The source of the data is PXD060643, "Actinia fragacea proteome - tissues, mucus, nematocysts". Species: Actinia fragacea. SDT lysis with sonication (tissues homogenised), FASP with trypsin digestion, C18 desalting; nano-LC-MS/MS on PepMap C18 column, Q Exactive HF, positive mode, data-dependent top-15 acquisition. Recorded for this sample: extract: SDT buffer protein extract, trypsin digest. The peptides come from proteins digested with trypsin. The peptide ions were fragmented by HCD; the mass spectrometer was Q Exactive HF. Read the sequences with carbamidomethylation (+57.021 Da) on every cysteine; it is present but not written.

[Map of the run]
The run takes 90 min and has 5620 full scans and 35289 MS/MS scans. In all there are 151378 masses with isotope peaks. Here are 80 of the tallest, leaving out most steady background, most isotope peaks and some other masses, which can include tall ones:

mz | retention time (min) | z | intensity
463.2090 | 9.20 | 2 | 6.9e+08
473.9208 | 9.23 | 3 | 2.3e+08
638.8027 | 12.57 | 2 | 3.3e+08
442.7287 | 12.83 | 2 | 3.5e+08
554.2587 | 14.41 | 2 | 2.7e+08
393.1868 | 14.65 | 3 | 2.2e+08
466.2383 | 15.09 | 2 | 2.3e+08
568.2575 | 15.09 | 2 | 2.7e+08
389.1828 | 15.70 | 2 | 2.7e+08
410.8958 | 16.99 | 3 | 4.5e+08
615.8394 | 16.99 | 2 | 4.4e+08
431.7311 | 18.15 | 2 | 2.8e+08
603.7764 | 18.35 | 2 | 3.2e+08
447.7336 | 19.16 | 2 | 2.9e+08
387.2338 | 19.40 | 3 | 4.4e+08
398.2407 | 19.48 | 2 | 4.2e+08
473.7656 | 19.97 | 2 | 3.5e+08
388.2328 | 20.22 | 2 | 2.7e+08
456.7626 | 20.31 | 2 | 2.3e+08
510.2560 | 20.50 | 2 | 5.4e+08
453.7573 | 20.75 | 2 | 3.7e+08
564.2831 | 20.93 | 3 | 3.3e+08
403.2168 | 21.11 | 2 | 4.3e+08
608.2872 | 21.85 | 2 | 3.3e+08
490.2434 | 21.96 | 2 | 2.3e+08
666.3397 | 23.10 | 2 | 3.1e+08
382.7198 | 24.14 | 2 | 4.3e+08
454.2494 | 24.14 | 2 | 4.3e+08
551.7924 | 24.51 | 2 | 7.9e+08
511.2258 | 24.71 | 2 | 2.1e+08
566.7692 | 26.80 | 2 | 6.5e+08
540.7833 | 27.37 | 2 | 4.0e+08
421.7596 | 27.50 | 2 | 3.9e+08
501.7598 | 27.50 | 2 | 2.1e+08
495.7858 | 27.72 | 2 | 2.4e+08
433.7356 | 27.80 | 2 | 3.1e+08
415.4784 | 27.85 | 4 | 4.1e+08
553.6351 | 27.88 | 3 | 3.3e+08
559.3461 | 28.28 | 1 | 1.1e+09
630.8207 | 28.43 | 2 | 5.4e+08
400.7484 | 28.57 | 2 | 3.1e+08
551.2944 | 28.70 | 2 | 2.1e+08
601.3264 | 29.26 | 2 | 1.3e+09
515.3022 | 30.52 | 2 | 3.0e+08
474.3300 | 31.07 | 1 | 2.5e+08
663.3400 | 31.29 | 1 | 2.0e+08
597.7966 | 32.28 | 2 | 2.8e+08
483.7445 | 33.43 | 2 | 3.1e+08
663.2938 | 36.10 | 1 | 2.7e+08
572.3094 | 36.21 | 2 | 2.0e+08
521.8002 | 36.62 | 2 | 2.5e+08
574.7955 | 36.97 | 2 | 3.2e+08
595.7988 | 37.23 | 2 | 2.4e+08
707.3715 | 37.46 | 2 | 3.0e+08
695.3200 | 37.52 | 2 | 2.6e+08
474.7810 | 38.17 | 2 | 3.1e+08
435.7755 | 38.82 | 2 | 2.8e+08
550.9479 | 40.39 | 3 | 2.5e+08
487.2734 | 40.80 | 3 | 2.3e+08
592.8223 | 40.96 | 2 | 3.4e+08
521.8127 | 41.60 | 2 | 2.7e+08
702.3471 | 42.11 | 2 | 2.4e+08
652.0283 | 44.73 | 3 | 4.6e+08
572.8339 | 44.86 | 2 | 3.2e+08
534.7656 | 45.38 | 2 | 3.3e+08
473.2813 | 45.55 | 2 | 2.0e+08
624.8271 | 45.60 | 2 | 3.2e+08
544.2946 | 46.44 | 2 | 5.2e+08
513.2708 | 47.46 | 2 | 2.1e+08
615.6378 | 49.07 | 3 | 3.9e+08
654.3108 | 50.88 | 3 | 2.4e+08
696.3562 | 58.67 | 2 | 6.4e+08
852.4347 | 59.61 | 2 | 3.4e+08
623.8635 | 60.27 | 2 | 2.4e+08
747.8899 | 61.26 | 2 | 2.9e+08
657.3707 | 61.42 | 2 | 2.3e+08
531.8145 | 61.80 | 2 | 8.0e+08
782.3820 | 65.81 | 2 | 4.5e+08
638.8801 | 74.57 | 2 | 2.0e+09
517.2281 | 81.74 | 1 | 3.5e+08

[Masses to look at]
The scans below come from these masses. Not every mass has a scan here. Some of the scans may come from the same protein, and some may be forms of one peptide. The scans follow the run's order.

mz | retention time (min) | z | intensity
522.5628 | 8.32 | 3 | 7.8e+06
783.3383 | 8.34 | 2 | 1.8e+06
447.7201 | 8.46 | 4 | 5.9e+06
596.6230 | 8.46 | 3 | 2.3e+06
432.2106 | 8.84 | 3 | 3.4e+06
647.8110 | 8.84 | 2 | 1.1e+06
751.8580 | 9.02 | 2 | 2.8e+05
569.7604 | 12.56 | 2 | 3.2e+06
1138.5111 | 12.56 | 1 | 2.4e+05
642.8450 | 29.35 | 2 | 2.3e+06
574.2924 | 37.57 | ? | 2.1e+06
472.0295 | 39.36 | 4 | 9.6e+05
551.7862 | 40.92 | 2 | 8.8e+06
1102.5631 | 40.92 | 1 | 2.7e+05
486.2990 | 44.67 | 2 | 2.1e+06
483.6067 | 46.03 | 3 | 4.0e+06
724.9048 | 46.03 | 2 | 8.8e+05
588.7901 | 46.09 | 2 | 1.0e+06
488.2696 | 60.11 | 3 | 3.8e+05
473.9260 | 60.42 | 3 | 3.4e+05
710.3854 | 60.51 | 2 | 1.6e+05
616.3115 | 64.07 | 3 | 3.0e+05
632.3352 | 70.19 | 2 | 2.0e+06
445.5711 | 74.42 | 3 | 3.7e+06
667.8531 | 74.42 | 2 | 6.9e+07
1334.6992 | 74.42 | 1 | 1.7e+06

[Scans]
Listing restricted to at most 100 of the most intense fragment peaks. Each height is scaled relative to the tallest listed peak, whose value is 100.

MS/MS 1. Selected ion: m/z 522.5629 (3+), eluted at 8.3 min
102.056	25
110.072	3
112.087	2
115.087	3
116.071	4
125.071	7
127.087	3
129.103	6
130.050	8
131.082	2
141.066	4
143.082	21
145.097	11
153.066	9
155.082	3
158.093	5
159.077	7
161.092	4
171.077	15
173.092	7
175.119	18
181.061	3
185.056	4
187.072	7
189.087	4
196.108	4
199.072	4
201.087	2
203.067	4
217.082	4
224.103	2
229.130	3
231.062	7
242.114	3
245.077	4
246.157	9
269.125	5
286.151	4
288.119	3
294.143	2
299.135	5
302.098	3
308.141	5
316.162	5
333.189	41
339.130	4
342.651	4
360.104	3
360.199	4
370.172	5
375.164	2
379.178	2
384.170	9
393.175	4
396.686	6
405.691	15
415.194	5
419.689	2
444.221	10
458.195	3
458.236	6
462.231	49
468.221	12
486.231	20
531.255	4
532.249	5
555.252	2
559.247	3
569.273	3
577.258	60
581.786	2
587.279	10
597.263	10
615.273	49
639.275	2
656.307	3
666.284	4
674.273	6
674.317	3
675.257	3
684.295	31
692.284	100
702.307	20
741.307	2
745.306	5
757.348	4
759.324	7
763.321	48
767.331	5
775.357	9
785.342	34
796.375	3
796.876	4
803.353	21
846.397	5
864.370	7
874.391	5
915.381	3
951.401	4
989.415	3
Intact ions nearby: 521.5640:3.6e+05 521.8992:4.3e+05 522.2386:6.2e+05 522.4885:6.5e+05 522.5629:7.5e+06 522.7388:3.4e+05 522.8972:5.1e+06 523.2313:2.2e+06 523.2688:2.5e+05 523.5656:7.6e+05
Match: EREAESTADDESAR (very high)
Marked peaks:
- y(6)+, 692.284
- y(5)+, 577.258
- b(5)+, 615.273
- y(4)+, 462.231
- y(7)+, 763.321
- y(3)+, 333.189
- b(7)-H2O+, 785.342
- b(6)-H2O+, 684.295
- a(1)+, 102.056
- b(7)+, 803.353
- b(6)+, 702.307
- b(4)+, 486.231
- y(1)+, 175.119
- ST-H2O internal, 171.077
- b(4)-H2O+, 468.221
- TA-CO internal, 145.097
- a(5)+, 587.279
- y(4)-H2O+, 444.221
- b(5)-H2O+, 597.263
- y(2)+, 246.157
- a(7)+, 775.357
- AD internal, 187.072
- TA internal, 173.092
- DD internal, 231.062
- SA internal, 159.077
- y(8)+, 864.370
- y(6)-H2O+, 674.273
- a(4)+, 458.236
- b(3)+, 415.194
- y(7)-H2O+, 745.306
- y(1)-NH3+, 158.093
- a(8)+, 846.397
- y(3)-NH3+, 316.162
- b(8)+, 874.391
- b(5)++, 308.141
- b(2)-NH3+, 269.125
- b(5)-H2O++, 299.135
- SA-H2O internal, 141.066
- ST-CO internal, 161.092
- ST internal, 189.087
- DD-CO internal, 203.067
- b(7)-H2O++, 393.175
- y(9)+, 951.401
- DE internal, 245.077
- ES-H2O internal, 199.072
- ES internal, 217.082
- b(6)-H2O++, 342.651
- b(2)+, 286.151
- y(2)-NH3+, 229.130
- ADD internal, 302.098
- b(9)+, 989.415
- y(6)-NH3+, 675.257
- AES internal, 288.119
- DDE internal, 360.104
- y(5)-H2O+, 559.247
- TA-H2O internal, 155.082
- EA internal, 201.087
- R-NH3 immonium, 112.087
- SA-CO internal, 131.082

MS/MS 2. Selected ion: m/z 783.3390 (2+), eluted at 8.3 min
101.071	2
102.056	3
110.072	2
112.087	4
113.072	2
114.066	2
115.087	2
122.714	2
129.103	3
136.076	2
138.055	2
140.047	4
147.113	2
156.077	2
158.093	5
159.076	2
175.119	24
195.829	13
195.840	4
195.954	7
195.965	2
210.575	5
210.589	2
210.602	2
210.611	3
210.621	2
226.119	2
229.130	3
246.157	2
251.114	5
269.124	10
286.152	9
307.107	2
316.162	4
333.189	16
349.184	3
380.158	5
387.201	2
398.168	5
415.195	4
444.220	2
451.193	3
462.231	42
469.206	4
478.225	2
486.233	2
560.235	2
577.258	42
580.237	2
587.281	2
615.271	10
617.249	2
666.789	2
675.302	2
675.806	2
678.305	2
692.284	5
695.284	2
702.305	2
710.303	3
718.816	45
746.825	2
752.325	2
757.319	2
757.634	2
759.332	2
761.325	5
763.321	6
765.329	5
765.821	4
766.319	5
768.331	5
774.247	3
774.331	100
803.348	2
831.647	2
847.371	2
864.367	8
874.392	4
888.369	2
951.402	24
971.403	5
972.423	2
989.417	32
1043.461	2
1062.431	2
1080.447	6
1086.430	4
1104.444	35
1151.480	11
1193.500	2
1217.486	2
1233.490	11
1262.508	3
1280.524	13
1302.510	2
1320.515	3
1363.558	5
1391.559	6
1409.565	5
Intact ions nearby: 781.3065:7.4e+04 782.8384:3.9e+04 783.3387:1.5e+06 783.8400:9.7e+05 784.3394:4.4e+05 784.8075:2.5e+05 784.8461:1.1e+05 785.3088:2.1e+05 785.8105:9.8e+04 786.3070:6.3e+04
Same neutral mass as scan 1, at another charge and at about the same time. Recurring here: scan 1's y(2)+, y(3)+, y(4)+, y(5)+, y(6)+, y(7)+, y(8)+ and y(9)+.
Match: EREAESTADDESAR (very high)
Marked peaks:
- precursor-H2O++, 774.331
- y(13)++, 718.816
- y(5)+, 577.258
- y(4)+, 462.231
- b(10)+, 1104.444
- b(9)+, 989.417
- y(9)+, 951.402
- y(1)+, 175.119
- y(3)+, 333.189
- y(12)+, 1280.524
- b(11)+, 1233.490
- y(11)+, 1151.480
- b(5)+, 615.271
- b(2)-NH3+, 269.124
- b(2)+, 286.152
- y(8)+, 864.367
- y(7)+, 763.321
- y(10)+, 1080.447
- b(13)+, 1391.559
- y(6)+, 692.284
- b(3)-NH3+, 398.168
- y(1)-NH3+, 158.093
- a(13)+, 1363.558
- b(9)-H2O+, 971.403
- y(3)-NH3+, 316.162
- b(8)+, 874.392
- R-NH3 immonium, 112.087
- b(10)-H2O+, 1086.430
- b(4)-NH3+, 469.206
- b(3)+, 415.195
- y(12)-H2O+, 1262.508
- y(2)-NH3+, 229.130
- b(12)+, 1320.515
- y(13)-NH3++, 710.303
- a(1)+, 102.056
- a(3)+, 387.201
- a(5)+, 587.281
- b(6)+, 702.305
- SA internal, 159.076
- b(7)+, 803.348
- y(2)+, 246.157
- y(4)-H2O+, 444.220
- y(10)-H2O+, 1062.431
- b(12)-H2O+, 1302.510
- b(4)+, 486.233
- y(5)-NH3+, 560.235
- b(11)++, 617.249

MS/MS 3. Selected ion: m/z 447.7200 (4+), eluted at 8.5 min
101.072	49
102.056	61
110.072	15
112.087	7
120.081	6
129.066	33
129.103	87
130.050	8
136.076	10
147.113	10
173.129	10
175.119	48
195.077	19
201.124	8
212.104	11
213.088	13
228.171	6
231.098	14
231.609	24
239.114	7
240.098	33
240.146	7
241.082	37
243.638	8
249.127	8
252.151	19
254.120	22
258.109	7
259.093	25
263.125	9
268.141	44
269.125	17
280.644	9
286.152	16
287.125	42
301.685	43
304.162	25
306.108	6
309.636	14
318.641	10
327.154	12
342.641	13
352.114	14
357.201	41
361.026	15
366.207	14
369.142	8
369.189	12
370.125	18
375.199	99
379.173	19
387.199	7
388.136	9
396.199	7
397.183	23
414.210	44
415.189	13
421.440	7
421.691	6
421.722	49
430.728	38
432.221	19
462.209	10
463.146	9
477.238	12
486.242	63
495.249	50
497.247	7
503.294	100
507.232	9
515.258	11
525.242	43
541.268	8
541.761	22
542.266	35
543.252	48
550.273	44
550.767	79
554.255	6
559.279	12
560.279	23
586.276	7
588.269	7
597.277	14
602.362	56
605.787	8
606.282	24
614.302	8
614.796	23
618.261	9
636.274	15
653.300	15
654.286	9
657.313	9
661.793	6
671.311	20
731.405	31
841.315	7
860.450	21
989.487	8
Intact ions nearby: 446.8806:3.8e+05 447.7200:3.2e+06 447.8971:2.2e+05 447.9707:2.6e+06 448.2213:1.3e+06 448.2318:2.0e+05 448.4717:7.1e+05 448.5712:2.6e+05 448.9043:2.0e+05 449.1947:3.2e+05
Match: EREQQQEEEVKAER (very high)
Marked peaks:
- y(4)+, 503.294
- y(3)+, 375.199
- y(9)-NH3++, 550.767
- y(8)-H2O++, 486.242
- a(1)+, 102.056
- y(5)+, 602.362
- y(8)++, 495.249
- y(7)-H2O++, 421.722
- Q immonium, 101.072
- b(4)+, 543.252
- y(1)+, 175.119
- b(2)-H2O+, 268.141
- y(9)-H2O++, 550.273
- REQ internal, 414.210
- y(5)++, 301.685
- b(4)-H2O+, 525.242
- y(6)-H2O++, 357.201
- y(7)++, 430.728
- EE-H2O internal, 241.082
- REQQ internal, 542.266
- EQ-H2O internal, 240.098
- y(6)+, 731.405
- EE internal, 259.093
- y(2)+, 304.162
- y(10)-NH3++, 614.796
- b(3)-H2O+, 397.183
- y(7)+, 860.450
- b(5)+, 671.311
- y(4)++, 252.151
- EEE-H2O internal, 370.125
- b(2)-NH3+, 269.125
- b(2)+, 286.152
- b(5)-H2O+, 653.300
- EE-CO internal, 231.098
- y(6)++, 366.207
- b(5)-H2O++, 327.154
- y(9)++, 559.279
- a(4)+, 515.258
- b(4)-H2O++, 263.125
- b(5)-NH3+, 654.286
- EEE internal, 388.136
- y(10)-H2O++, 614.302
- y(4)-NH3++, 243.638
- y(8)+, 989.487
- R-NH3 immonium, 112.087
- EQ internal, 258.109
- REQ-H2O internal, 396.199
- a(3)+, 387.199
- VK internal, 228.171

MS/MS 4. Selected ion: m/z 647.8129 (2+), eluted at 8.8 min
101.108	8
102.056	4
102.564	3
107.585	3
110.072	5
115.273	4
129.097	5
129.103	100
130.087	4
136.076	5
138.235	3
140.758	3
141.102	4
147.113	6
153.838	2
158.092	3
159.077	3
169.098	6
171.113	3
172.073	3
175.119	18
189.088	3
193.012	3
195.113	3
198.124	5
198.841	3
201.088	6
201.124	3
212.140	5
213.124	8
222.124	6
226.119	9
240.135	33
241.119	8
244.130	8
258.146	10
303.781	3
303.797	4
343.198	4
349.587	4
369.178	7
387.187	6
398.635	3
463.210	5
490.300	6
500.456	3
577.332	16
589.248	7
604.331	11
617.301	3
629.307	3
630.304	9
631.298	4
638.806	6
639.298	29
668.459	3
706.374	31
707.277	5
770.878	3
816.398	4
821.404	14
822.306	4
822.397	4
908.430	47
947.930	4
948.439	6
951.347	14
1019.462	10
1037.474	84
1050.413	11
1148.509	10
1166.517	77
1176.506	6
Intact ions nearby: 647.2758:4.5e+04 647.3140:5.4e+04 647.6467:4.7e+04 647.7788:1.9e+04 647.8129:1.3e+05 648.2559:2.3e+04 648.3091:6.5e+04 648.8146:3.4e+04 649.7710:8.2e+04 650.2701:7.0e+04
Match: KEESDESTLTR (very high)
Marked peaks:
- y(9)+, 1037.474
- y(10)+, 1166.517
- y(8)+, 908.430
- b(2)-H2O+, 240.135
- y(6)+, 706.374
- precursor-NH3++, 639.298
- y(1)+, 175.119
- y(5)+, 577.332
- y(7)+, 821.404
- b(9)+, 1019.462
- b(2)+, 258.146
- y(10)-H2O+, 1148.509
- b(2)-NH3+, 241.119
- a(1)+, 101.108
- b(3)-H2O+, 369.178
- b(5)+, 589.248
- b(3)+, 387.187
- precursor-H2O++, 638.806
- y(4)+, 490.300
- E immonium, 102.056
- y(1)-NH3+, 158.092
- ST internal, 189.088

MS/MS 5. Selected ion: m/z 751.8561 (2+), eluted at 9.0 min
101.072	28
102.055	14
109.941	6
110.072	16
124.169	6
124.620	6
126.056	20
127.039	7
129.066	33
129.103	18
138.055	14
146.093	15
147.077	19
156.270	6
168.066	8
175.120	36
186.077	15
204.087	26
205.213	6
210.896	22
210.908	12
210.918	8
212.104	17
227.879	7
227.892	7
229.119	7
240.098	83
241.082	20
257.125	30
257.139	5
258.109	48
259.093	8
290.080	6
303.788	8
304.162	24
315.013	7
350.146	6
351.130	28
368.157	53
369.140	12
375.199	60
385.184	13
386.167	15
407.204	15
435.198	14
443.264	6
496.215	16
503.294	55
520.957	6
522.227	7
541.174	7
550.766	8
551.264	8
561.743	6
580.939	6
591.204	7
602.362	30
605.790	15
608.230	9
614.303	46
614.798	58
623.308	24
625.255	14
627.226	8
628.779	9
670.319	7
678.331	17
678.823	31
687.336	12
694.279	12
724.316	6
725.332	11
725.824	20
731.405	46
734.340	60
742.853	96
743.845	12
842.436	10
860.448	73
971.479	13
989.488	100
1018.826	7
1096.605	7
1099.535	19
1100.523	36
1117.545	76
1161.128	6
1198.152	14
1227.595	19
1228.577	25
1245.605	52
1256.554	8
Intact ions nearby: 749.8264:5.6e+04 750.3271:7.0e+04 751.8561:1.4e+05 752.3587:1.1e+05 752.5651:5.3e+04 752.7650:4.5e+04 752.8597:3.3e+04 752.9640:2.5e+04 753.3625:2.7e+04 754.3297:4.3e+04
Relative to scan 3, the neutral mass is about 285.15 Da lighter. Recurring here: that scan's y(1)+, y(2)+, y(3)+, y(4)+, y(5)+, y(6)+, y(7)+ and y(8)+. Moved by the same mass: scan 3's b(5)+ to 386.167 (b(3)+ here).
Match: EQQQEEEVKAER (very high)
Marked peaks:
- y(8)+, 989.488
- precursor-H2O++, 742.853
- b(2)-H2O+, 240.098
- y(9)+, 1117.545
- y(7)+, 860.448
- y(3)+, 375.199
- y(10)-NH3++, 614.798
- y(4)+, 503.294
- b(3)-H2O+, 368.157
- y(10)+, 1245.605
- b(2)+, 258.109
- y(6)+, 731.405
- y(10)-H2O++, 614.303
- y(1)+, 175.120
- y(9)-NH3+, 1100.523
- y(11)-NH3++, 678.823
- y(5)+, 602.362
- QQ internal, 257.125
- Q immonium, 101.072
- y(10)-NH3+, 1228.577
- y(2)+, 304.162
- y(10)++, 623.308
- b(2)-NH3+, 241.082
- y(9)-H2O+, 1099.535
- y(10)-H2O+, 1227.595
- y(11)-H2O++, 678.331
- b(4)-H2O+, 496.215
- b(3)+, 386.167
- a(1)+, 102.055
- b(5)-H2O+, 625.255
- y(8)-H2O+, 971.479
- QQQ internal, 385.184
- y(11)++, 687.336
- b(3)-NH3+, 369.140
- y(7)-H2O+, 842.436
- EE internal, 259.093
- y(9)-NH3++ iso1, 551.264
- y(9)-NH3++, 550.766
- EV internal, 229.119

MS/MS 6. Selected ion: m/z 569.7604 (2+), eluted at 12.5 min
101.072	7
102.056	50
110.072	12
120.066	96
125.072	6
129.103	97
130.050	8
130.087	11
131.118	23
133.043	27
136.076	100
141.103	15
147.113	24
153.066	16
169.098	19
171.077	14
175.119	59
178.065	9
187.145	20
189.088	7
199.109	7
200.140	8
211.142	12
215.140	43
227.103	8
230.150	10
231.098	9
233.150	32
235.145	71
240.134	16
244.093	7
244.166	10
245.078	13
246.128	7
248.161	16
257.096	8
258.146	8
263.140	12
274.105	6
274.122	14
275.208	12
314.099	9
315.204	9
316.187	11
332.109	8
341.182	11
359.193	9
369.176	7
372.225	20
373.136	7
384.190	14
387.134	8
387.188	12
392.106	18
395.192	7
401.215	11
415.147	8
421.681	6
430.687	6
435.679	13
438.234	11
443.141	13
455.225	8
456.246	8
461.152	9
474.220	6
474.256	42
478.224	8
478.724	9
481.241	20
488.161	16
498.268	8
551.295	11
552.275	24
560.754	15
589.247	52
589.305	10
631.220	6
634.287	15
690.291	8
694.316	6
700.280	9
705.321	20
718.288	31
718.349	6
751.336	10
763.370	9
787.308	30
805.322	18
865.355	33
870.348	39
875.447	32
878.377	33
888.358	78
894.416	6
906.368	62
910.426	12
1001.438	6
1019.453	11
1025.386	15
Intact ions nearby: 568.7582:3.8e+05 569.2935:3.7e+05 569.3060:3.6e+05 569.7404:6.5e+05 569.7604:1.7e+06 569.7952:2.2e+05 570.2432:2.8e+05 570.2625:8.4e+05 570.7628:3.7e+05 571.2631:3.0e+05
Relative to scan 4, this peptide measures about 156.11 Da lighter. Shared peaks include scan 4's b(2)+, b(3)+, b(5)+ and b(9)+.
Match: KEESDESTLT (very high)
Marked peaks:
- y(1)+, 120.066
- b(8)-H2O+, 888.358
- b(8)+, 906.368
- b(5)+, 589.247
- y(1)-H2O+, 102.056
- y(2)-H2O+, 215.140
- a(8)+, 878.377
- y(2)+, 233.150
- b(6)+, 718.288
- b(7)-H2O+, 787.308
- b(7)+, 805.322
- b(2)-H2O+, 240.134
- precursor-H2O++, 560.754
- b(3)+, 387.188
- y(3)-H2O+, 316.187
- b(9)+, 1019.453
- a(2)+, 230.150
- ESD-H2O internal, 314.099
- b(6)-H2O+, 700.280
- EESD internal, 461.152
- a(3)+, 359.193
- ESD internal, 332.109
- a(6)+, 690.291
- b(2)+, 258.146
- b(3)-H2O+, 369.176
- b(9)-H2O+, 1001.438
- b(4)+, 474.220

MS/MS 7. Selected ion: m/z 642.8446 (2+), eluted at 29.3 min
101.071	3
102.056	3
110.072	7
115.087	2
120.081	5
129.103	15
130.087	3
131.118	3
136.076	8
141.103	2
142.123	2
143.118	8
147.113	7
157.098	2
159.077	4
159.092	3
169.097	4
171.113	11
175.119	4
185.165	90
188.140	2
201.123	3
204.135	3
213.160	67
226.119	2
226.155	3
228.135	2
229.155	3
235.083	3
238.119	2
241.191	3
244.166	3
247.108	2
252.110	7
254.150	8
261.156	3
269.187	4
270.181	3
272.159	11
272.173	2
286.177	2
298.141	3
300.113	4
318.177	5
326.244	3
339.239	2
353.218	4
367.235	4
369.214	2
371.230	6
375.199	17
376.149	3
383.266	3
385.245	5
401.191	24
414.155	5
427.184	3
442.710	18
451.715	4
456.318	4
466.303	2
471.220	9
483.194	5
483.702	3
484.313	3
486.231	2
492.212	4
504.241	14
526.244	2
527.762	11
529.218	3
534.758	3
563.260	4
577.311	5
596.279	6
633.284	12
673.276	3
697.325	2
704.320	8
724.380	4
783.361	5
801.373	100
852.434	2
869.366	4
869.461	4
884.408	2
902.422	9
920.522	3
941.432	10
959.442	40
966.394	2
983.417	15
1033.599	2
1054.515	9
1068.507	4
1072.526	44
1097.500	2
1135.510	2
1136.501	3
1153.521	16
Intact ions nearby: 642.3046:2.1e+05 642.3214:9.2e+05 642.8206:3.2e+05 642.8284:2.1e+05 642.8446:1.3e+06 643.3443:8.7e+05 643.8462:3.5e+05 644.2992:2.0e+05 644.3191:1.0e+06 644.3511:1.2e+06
Match: LVLGTPAEEGGGGK (very high)
Marked peaks:
- y(9)+, 801.373
- a(2)+, 185.165
- b(2)+, 213.160
- y(12)+, 1072.526
- y(11)+, 959.442
- y(9)++, 401.191
- y(10)-H2O++, 442.710
- y(5)+, 375.199
- y(1)-H2O+, 129.103
- y(6)+, 504.241
- y(7)+, 633.284
- LG internal, 171.113
- LGT internal, 272.159
- y(12)-H2O++, 527.762
- y(11)-H2O+, 941.432
- y(12)-H2O+, 1054.515
- y(11)-H2O++, 471.220
- y(10)+, 902.422
- LG-CO internal, 143.118
- y(8)+, 704.320
- LGT-H2O internal, 254.150
- y(1)+, 147.113
- VLGT internal, 371.230
- y(9)-H2O+, 783.361
- y(4)+, 318.177
- GT internal, 159.077
- y(10)++, 451.715
- PA internal, 169.097
- a(5)+, 456.318
- VLG internal, 270.181
- b(3)+, 326.244
- y(1)-NH3+, 130.087
- y(3)+, 261.156
- PAE internal, 298.141
- PAEE internal, 427.184
- b(4)+, 383.266
- E immonium, 102.056
- y(2)+, 204.135
- b(5)+, 484.313
- b(5)-H2O+, 466.303
- PA-CO internal, 141.103
- y(6)-H2O+, 486.231
- y(10)-H2O+, 884.408
- LGTP internal, 369.214

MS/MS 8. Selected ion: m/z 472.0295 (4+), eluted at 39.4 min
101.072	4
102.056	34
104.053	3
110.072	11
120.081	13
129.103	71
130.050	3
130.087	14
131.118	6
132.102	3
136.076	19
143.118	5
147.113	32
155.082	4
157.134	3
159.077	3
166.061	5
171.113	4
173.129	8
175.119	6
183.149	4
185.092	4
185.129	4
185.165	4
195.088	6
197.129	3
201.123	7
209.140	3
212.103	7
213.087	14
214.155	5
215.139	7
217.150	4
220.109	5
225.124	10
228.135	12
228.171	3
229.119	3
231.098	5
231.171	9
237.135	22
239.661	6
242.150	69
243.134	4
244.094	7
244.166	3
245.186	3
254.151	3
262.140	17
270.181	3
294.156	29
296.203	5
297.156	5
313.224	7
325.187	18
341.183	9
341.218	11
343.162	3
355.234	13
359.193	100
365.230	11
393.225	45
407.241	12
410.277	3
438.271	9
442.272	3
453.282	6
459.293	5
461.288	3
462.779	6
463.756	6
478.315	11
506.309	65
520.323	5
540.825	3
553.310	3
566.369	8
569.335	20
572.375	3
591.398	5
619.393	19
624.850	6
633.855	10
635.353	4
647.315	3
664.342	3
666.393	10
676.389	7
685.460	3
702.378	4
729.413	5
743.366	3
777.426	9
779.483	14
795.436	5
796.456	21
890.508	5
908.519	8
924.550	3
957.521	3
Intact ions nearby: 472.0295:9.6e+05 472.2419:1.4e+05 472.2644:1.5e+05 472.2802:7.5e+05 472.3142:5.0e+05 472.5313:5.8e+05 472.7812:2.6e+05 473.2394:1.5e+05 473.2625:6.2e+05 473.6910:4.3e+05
Match: VHGVILEGGVKPNIIPDK (very high)
Marked peaks:
- y(3)+, 359.193
- y(1)-H2O+, 129.103
- b(5)+, 506.309
- b(4)+, 393.225
- E immonium, 102.056
- y(1)+, 147.113
- b(3)+, 294.156
- b(2)+, 237.135
- y(7)+, 796.456
- y(11)++, 569.335
- b(6)+, 619.393
- PNI internal, 325.187
- y(2)+, 262.140
- PD internal, 213.087
- y(1)-NH3+, 130.087
- NI internal, 228.135
- HGVI internal, 407.241
- NII internal, 341.218
- a(5)+, 478.315
- H immonium, 110.072
- a(4)+, 365.230
- LE-H2O internal, 225.124
- y(12)++, 633.855
- PNII internal, 438.271
- y(3)-H2O+, 341.183
- EGG internal, 244.094
- PN internal, 212.103
- LE-CO internal, 215.139
- y(8)++, 462.779
- HG internal, 195.088
- y(12)-H2O++, 624.850
- KPNI internal, 453.282
- a(6)+, 591.398
- PD-CO internal, 185.092
- LE internal, 243.134
- y(10)++, 540.825
- y(8)+, 924.550
- a(2)+, 209.140
- VK internal, 228.171
- EGGV internal, 343.162
- GVI internal, 270.181

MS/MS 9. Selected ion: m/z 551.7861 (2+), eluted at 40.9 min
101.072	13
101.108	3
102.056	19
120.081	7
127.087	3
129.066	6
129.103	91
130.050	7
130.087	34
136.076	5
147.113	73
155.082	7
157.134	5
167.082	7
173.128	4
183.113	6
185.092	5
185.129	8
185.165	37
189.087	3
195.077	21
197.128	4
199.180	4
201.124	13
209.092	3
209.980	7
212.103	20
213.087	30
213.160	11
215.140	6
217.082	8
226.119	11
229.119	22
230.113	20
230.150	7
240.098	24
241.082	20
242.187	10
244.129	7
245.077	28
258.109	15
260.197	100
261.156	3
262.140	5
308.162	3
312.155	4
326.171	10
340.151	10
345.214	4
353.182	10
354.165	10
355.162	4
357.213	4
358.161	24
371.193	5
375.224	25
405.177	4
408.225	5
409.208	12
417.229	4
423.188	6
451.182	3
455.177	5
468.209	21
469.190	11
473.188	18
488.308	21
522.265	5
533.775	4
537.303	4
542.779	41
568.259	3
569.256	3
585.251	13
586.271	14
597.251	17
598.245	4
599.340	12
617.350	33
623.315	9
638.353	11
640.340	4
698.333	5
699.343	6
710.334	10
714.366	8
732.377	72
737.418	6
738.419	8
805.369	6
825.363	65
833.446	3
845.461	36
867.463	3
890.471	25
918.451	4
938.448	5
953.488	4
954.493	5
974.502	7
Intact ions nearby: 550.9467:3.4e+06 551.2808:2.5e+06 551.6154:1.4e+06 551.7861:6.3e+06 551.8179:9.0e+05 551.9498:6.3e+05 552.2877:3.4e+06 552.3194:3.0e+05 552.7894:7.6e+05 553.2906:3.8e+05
Match: QELDELDLK (very high)
Marked peaks:
- y(2)+, 260.197
- y(1)-H2O+, 129.103
- y(1)+, 147.113
- y(6)+, 732.377
- b(7)-H2O+, 825.363
- precursor-H2O++, 542.779
- y(7)+, 845.461
- y(1)-NH3+, 130.087
- y(5)+, 617.350
- DE internal, 245.077
- y(3)+, 375.224
- ELD internal, 358.161
- b(2)-H2O+, 240.098
- LD internal, 229.119
- y(4)+, 488.308
- b(4)-H2O+, 468.209
- a(2)+, 230.113
- b(2)-NH3+, 241.082
- E immonium, 102.056
- DELD internal, 473.188
- b(5)-H2O+, 597.251
- b(2)+, 258.109
- LD-CO internal, 201.124
- a(1)+, 101.072
- y(5)-H2O+, 599.340
- b(4)-NH3+, 469.190
- b(3)-H2O+, 353.182
- y(2)-H2O+, 242.187
- b(3)-NH3+, 354.165
- ELD-H2O internal, 340.151
- b(6)-H2O+, 710.334
- DE-CO internal, 217.082
- y(6)-H2O+, 714.366
- y(8)+, 974.502
- b(8)-H2O+, 938.448
- b(3)+, 371.193
- y(3)-H2O+, 357.213
- K immonium, 101.108

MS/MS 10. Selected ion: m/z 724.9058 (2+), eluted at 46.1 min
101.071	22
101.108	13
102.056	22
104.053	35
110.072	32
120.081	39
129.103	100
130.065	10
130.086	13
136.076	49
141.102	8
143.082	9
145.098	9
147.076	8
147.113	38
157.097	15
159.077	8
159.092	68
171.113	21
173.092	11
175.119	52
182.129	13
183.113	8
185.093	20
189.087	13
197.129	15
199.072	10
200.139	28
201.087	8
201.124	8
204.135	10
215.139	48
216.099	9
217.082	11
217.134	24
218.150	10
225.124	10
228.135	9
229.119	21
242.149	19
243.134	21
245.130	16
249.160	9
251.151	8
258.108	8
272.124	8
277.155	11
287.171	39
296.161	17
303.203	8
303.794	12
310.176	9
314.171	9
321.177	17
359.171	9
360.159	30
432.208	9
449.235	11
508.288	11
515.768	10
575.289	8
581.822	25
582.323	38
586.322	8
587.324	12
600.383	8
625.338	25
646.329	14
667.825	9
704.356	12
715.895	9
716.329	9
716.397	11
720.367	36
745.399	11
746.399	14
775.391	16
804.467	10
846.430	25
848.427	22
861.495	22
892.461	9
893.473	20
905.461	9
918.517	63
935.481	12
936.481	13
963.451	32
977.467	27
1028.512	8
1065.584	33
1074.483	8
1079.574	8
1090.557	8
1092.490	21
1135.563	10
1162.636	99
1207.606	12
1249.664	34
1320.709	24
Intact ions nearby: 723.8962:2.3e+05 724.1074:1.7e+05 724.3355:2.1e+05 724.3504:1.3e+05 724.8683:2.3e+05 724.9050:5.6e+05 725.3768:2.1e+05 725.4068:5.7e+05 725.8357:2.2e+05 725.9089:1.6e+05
Match: KASPFGGGFINVVR (very high)
Marked peaks:
- y(11)+, 1162.636
- y(9)+, 918.517
- y(1)+, 175.119
- b(3)+, 287.171
- F immonium, 120.081
- y(12)+, 1249.664
- y(10)+, 1065.584
- b(2)+, 200.139
- y(11)++, 581.822
- y(12)++, 625.338
- y(13)+, 1320.709
- y(8)+, 861.495
- b(2)-H2O+, 182.129
- a(1)+, 101.108
- precursor-NH3++, 716.397
- y(7)+, 804.467
- PFGG internal, 359.171
- precursor-H2O++, 715.895
- y(5)+, 600.383
- b(2)-NH3+, 183.113

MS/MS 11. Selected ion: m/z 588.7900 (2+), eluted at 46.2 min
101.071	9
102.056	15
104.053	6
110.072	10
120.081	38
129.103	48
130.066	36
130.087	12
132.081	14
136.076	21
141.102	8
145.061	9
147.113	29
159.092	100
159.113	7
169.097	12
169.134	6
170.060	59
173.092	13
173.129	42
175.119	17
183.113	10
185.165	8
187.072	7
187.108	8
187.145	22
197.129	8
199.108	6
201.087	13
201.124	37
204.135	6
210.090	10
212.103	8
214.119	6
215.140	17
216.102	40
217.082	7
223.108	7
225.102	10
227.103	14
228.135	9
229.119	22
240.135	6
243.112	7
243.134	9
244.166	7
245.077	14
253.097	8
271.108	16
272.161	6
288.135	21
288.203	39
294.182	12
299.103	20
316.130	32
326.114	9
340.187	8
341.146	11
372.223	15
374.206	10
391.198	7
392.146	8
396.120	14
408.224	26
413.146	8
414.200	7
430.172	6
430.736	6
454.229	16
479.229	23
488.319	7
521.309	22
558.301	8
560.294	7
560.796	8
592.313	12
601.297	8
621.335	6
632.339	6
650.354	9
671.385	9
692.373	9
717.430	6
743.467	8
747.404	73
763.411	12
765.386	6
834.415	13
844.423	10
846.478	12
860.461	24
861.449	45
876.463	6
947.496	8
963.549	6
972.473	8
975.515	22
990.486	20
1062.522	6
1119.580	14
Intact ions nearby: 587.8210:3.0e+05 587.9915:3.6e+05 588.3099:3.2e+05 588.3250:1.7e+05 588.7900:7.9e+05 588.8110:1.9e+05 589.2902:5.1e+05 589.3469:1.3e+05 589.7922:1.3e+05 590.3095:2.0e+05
Match: WENPELNFK (very high)
Marked peaks:
- W immonium, 159.092
- y(6)+, 747.404
- y(1)-H2O+, 129.103
- y(7)+, 861.449
- F immonium, 120.081
- b(2)+, 316.130
- y(1)+, 147.113
- y(3)+, 408.224
- y(4)+, 521.309
- a(2)+, 288.135
- y(8)+, 990.486
- NPEL internal, 454.229
- E immonium, 102.056
- y(1)-NH3+, 130.087
- y(2)+, 294.182
- ENP internal, 341.146
- y(6)++, 374.206
- y(7)-NH3+, 844.423
- y(5)+, 650.354
- b(3)-NH3+, 413.146
- PELNF internal, 601.297
- PEL internal, 340.187
- y(8)-H2O+, 972.473
- y(3)-NH3+, 391.198
- y(5)-H2O+, 632.339
- b(3)+, 430.172

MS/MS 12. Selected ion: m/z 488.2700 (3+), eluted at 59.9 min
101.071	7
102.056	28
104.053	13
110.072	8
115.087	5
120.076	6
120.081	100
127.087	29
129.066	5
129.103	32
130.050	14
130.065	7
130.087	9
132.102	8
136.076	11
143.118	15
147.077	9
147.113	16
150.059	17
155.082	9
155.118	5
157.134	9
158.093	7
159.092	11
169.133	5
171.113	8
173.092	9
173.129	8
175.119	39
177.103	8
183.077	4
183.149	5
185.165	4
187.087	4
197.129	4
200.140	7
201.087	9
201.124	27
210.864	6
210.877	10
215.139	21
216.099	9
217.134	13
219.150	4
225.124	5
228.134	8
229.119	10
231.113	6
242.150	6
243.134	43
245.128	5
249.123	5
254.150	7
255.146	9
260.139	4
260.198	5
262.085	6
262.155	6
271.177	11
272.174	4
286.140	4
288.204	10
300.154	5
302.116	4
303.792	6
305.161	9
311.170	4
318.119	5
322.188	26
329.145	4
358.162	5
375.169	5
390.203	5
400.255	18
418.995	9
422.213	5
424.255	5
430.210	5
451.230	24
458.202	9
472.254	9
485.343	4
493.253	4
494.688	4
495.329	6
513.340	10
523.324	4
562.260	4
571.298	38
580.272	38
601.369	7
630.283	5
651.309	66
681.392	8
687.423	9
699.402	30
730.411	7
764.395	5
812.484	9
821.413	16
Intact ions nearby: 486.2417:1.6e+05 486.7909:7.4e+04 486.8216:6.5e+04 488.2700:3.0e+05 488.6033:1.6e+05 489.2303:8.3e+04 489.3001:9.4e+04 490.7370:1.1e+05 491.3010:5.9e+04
Match: KASILEGLAEEFR (very high)
Marked peaks:
- F immonium, 120.081
- y(5)+, 651.309
- y(1)+, 175.119
- y(4)+, 580.272
- b(7)+, 699.402
- E immonium, 102.056
- y(2)+, 322.188
- y(3)+, 451.230
- b(4)+, 400.255
- y(7)+, 821.413
- b(5)+, 513.340
- b(8)+, 812.484
- y(2)-NH3+, 305.161
- b(7)-H2O+, 681.392
- y(1)-NH3+, 158.093
- b(2)+, 200.140
- b(5)-H2O+, 495.329
- GLA internal, 242.150
- LEG internal, 300.154
- y(6)+, 764.395
- y(4)-H2O+, 562.260
- a(5)+, 485.343

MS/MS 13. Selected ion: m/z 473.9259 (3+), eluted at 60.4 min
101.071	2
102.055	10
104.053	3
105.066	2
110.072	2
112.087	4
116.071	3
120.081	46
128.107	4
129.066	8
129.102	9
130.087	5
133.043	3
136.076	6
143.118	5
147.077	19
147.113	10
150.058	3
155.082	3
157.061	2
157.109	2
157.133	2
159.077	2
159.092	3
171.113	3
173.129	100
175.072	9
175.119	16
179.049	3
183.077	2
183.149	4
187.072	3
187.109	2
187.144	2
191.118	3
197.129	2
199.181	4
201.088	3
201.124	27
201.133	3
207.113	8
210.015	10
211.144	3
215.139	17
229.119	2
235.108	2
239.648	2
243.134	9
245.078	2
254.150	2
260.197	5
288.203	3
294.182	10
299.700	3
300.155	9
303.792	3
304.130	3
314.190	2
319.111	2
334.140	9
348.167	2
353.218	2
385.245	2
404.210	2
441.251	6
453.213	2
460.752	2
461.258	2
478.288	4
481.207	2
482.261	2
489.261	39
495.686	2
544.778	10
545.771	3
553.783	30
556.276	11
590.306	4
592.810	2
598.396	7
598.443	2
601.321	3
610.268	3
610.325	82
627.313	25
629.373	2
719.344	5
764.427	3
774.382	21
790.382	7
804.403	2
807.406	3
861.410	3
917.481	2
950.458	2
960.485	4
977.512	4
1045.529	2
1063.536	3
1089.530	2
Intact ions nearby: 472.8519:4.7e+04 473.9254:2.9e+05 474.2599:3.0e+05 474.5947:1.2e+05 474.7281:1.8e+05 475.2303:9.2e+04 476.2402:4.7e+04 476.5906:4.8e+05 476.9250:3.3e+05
Match: SILEGLAEEFRR (very high)
Marked peaks:
- a(2)+, 173.129
- y(10)++, 610.325
- F immonium, 120.081
- y(8)++, 489.261
- y(9)++, 553.783
- b(2)+, 201.124
- LE-CO internal, 215.139
- y(1)+, 175.119
- E immonium, 102.055
- y(9)-H2O++, 544.778
- LEG internal, 300.155
- LE internal, 243.134
- y(6)-NH3+, 790.382
- y(5)-NH3+, 719.344
- GL-CO internal, 143.118
- y(8)-NH3+, 960.485
- y(8)+, 977.512
- y(4)-NH3+, 590.306
- y(3)+, 478.288
- R-NH3 immonium, 112.087
- EG internal, 187.072
- y(10)-H2O++, 601.321
- y(6)+, 807.406
- AE internal, 201.088
- GL internal, 171.113
- y(3)++, 239.648
- y(6)++, 404.210
- y(3)-NH3+, 461.258
- y(7)++, 460.752
- EG-CO internal, 159.077
- y(2)-NH3+, 314.190
- b(5)-H2O+, 482.261
- AE-H2O internal, 183.077
- y(1)-H2O+, 157.109

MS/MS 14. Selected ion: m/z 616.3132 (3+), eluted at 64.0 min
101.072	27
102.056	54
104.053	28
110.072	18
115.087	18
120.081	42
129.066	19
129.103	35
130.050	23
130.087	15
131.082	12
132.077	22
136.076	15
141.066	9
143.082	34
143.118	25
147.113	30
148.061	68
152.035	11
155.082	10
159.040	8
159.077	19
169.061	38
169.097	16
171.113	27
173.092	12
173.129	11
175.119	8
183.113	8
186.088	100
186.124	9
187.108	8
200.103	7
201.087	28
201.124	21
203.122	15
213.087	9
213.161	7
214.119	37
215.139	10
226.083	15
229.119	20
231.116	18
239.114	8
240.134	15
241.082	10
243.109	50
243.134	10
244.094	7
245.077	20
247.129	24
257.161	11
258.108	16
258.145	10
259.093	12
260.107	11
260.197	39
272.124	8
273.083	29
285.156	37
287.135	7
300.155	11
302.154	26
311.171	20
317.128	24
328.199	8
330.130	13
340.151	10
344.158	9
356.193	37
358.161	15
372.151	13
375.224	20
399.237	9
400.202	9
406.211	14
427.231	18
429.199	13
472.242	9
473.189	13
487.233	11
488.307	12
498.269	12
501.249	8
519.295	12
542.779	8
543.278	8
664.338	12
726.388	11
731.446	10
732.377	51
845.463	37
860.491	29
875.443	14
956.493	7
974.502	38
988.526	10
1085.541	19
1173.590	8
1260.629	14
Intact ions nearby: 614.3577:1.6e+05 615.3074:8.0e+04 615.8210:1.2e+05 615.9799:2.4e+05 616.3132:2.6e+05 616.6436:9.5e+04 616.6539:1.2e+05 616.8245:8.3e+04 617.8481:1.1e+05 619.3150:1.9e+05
Match: GQMVAVSAQELDELDLK picked at isotope +1 (very high)
Marked peaks:
- b(2)+, 186.088
- E immonium, 102.056
- y(6)+, 732.377
- y(2)+, 260.197
- b(2)-NH3+, 169.061
- y(8)+, 974.502
- y(7)+, 845.463
- y(1)-H2O+, 129.103
- y(1)+, 147.113
- M immonium, 104.053
- Q immonium, 101.072
- MVA internal, 302.154
- b(3)+, 317.128
- y(3)+, 375.224
- y(9)-NH3+, 1085.541
- AVS-H2O internal, 240.134
- y(1)-NH3+, 130.087
- ELD internal, 358.161
- y(11)+, 1260.629
- DELD internal, 473.189
- y(4)+, 488.307
- b(5)+, 487.233
- ELD-H2O internal, 340.151
- AVS internal, 258.145
- y(10)+, 1173.590
- y(9)-NH3++, 543.278
- y(9)-H2O++, 542.779
- SAQ internal, 287.135
- y(8)-H2O+, 956.493

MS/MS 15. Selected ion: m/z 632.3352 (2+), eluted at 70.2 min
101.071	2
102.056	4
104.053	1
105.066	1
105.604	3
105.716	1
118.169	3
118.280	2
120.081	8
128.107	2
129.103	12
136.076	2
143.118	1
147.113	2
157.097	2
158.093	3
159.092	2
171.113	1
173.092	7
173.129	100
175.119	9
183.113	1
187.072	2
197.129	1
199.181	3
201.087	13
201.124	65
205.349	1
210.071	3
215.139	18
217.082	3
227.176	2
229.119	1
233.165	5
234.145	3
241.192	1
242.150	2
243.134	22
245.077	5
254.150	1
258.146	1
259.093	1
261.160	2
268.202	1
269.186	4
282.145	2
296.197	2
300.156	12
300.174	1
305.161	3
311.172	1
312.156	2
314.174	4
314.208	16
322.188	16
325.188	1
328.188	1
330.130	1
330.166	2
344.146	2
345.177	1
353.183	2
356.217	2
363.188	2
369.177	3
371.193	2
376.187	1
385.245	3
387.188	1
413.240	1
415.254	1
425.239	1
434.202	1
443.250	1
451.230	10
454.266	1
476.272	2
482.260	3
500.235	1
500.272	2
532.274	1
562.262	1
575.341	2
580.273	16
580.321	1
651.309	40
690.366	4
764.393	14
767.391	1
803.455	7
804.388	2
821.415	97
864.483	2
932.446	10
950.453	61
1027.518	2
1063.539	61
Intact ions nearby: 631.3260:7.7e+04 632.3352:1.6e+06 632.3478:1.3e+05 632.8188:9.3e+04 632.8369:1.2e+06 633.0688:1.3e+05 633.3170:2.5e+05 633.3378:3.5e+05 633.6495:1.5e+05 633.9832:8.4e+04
Against scan 13, the neutral mass is about 156.10 Da lighter. Shared peaks include scan 13's b(2)+ and y(1)+. Moved by the same mass, divided by the ion's charge: that scan's y(3)+ to 322.188 (y(2)+ here), y(6)+ to 651.309 (y(5)+ here), y(8)+ to 821.415 (y(7)+ here), y(10)++ to 532.274 (y(9)++ here).
Match: SILEGLAEEFR (very high)
Marked peaks:
- a(2)+, 173.129
- y(7)+, 821.415
- b(2)+, 201.124
- y(8)+, 950.453
- y(9)+, 1063.539
- y(5)+, 651.309
- LE internal, 243.134
- LE-CO internal, 215.139
- y(4)+, 580.273
- b(3)+, 314.208
- y(2)+, 322.188
- y(6)+, 764.393
- AE internal, 201.087
- LEG internal, 300.156
- y(8)-H2O+, 932.446
- y(3)+, 451.230
- y(1)+, 175.119
- F immonium, 120.081
- AE-CO internal, 173.092
- LAE internal, 314.174
- E immonium, 102.056
- b(5)-H2O+, 482.260
- y(2)-NH3+, 305.161
- IL-CO internal, 199.181
- y(1)-NH3+, 158.093
- b(3)-H2O+, 296.197
- LEG-H2O internal, 282.145
- EG internal, 187.072
- GLA internal, 242.150
- y(7)-NH3+, 804.388
- ILE internal, 356.217
- b(5)+, 500.272
- IL internal, 227.176
- EGLA internal, 371.193
- y(4)-H2O+, 562.262
- EE internal, 259.093
- GL-CO internal, 143.118
- GL internal, 171.113
- AEE internal, 330.130
- a(4)+, 415.254
- b(4)+, 443.250
- y(3)-NH3+, 434.202
- b(2)-H2O+, 183.113
- y(9)++, 532.274
- b(4)-H2O+, 425.239
- ILEG internal, 413.240

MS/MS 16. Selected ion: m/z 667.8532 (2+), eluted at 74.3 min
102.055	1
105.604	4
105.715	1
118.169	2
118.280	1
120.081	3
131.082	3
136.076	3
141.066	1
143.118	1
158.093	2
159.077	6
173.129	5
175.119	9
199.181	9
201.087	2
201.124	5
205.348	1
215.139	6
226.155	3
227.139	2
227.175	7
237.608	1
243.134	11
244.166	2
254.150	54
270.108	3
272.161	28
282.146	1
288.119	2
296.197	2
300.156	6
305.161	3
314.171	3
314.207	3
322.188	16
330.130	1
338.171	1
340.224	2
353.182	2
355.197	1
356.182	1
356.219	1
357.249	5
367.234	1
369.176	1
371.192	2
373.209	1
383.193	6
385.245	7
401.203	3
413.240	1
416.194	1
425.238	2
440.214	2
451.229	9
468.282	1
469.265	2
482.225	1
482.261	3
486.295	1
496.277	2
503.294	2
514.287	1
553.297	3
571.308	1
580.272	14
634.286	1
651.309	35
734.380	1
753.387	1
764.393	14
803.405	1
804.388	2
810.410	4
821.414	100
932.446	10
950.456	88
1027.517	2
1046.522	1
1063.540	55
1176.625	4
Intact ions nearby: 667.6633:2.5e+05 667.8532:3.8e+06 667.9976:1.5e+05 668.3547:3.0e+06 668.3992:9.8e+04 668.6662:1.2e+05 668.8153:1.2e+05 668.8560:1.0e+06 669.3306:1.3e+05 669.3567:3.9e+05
Relative to scan 15, the neutral mass is about 71.04 Da heavier. Recurring here: scan 15's y(2)+, y(3)+, y(4)+, y(5)+, y(6)+, y(7)+, y(8)+ and y(9)+. Moved by the same mass: scan 15's b(2)+ to 272.161 (b(3)+ here), b(3)+ to 385.245 (b(4)+ here), b(4)+ to 514.287 (b(5)+ here), b(5)+ to 571.308 (b(6)+ here).
Match: ASILEGLAEEFR (very high)
Marked peaks:
- y(7)+, 821.414
- y(8)+, 950.456
- y(9)+, 1063.540
- b(3)-H2O+, 254.150
- y(5)+, 651.309
- b(3)+, 272.161
- y(2)+, 322.188
- y(6)+, 764.393
- y(4)+, 580.272
- LE internal, 243.134
- y(8)-H2O+, 932.446
- y(1)+, 175.119
- y(3)+, 451.229
- IL-CO internal, 199.181
- IL internal, 227.175
- b(4)+, 385.245
- LEG internal, 300.156
- b(2)+, 159.077
- LE-CO internal, 215.139
- SI internal, 201.124
- SI-CO internal, 173.129
- a(4)+, 357.249
- y(10)+, 1176.625
- F immonium, 120.081
- a(2)+, 131.082
- y(2)-NH3+, 305.161
- b(6)-H2O+, 553.297
- LAE internal, 314.171
- SIL internal, 314.207
- a(3)+, 244.166
- y(7)-NH3+, 804.388
- AE internal, 201.087
- SIL-H2O internal, 296.197
- b(5)-H2O+, 496.277
- EGLA internal, 371.192
- y(1)-NH3+, 158.093
- b(2)-H2O+, 141.066
- a(5)+, 486.295
- ILE internal, 356.219
- ILEG internal, 413.240
- b(4)-H2O+, 367.234
- b(5)+, 514.287
- b(6)+, 571.308
- AEE internal, 330.130
- LEG-H2O internal, 282.146
- y(7)-H2O+, 803.405
- y(5)-NH3+, 634.286
- y(9)-NH3+, 1046.522
- E immonium, 102.055

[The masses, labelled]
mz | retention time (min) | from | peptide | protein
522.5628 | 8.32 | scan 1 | EREAESTADDESAR | RNA-binding protein 25-like isoform X1 (A0A6P8J6Q8)
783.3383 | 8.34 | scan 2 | EREAESTADDESAR | RNA-binding protein 25-like isoform X1 (A0A6P8J6Q8)
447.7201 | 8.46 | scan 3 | EREQQQEEEVKAER | RNA-binding protein 25-like isoform X1 (A0A6P8J6Q8)
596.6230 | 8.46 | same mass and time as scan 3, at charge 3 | EREQQQEEEVKAER | RNA-binding protein 25-like isoform X1 (A0A6P8J6Q8)
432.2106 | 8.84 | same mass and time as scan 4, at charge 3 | KEESDESTLTR | RNA-binding protein 25-like isoform X1 (A0A6P8J6Q8)
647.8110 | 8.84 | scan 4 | KEESDESTLTR | RNA-binding protein 25-like isoform X1 (A0A6P8J6Q8)
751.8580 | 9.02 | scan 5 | EQQQEEEVKAER | RNA-binding protein 25-like isoform X1 (A0A6P8J6Q8)
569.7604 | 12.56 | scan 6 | KEESDESTLT | RNA-binding protein 25-like isoform X1 (A0A6P8J6Q8)
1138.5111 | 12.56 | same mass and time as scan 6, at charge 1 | KEESDESTLT | RNA-binding protein 25-like isoform X1 (A0A6P8J6Q8)
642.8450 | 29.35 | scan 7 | LVLGTPAEEGGGGK | Peptidase M20 domain-containing protein 2 (A0A6P8IWG2)
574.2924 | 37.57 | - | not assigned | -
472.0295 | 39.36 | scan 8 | VHGVILEGGVKPNIIPDK | Peptidase M20 domain-containing protein 2 (A0A6P8IWG2)
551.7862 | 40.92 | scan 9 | QELDELDLK | RNA-binding protein 25-like isoform X1 (A0A6P8J6Q8)
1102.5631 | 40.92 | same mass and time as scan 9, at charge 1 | QELDELDLK | RNA-binding protein 25-like isoform X1 (A0A6P8J6Q8)
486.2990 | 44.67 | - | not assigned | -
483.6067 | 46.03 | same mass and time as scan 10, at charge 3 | KASPFGGGFINVVR | RNA-binding protein 25-like isoform X1 (A0A6P8J6Q8)
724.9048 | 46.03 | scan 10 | KASPFGGGFINVVR | RNA-binding protein 25-like isoform X1 (A0A6P8J6Q8)
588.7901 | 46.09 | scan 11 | WENPELNFK | Peptidase M20 domain-containing protein 2 (A0A6P8IWG2)
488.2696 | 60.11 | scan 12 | KASILEGLAEEFR | RNA-binding protein 25-like isoform X1 (A0A6P8J6Q8)
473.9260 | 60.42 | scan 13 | SILEGLAEEFRR | RNA-binding protein 25-like isoform X1 (A0A6P8J6Q8)
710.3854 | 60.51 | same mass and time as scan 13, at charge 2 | SILEGLAEEFRR | RNA-binding protein 25-like isoform X1 (A0A6P8J6Q8)
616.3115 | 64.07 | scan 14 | GQMVAVSAQELDELDLK picked at isotope +1 | RNA-binding protein 25-like isoform X1 (A0A6P8J6Q8)
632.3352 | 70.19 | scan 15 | SILEGLAEEFR | RNA-binding protein 25-like isoform X1 (A0A6P8J6Q8)
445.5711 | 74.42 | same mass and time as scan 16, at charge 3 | ASILEGLAEEFR | RNA-binding protein 25-like isoform X1 (A0A6P8J6Q8)
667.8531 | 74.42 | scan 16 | ASILEGLAEEFR | RNA-binding protein 25-like isoform X1 (A0A6P8J6Q8)
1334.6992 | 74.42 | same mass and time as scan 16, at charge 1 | ASILEGLAEEFR | RNA-binding protein 25-like isoform X1 (A0A6P8J6Q8)

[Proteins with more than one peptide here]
- Scans 1, 2, 3, 4, 5, 6, 9, 10, 12, 13, 14, 15 and 16: 12 peptides of RNA-binding protein 25-like isoform X1 (LOC116309075, A0A6P8J6Q8, Actinia tenebrosa). These scans cover residues 50-63, 69-79, 96-109, 200-213, 222-238 and 310-323 of its 441 residues.
- Scans 7, 8 and 11: 3 peptides of Peptidase M20 domain-containing protein 2 (LOC116304721, A0A6P8IWG2, Actinia tenebrosa). These scans cover residues 30-38, 126-139 and 220-237 of its 395 residues.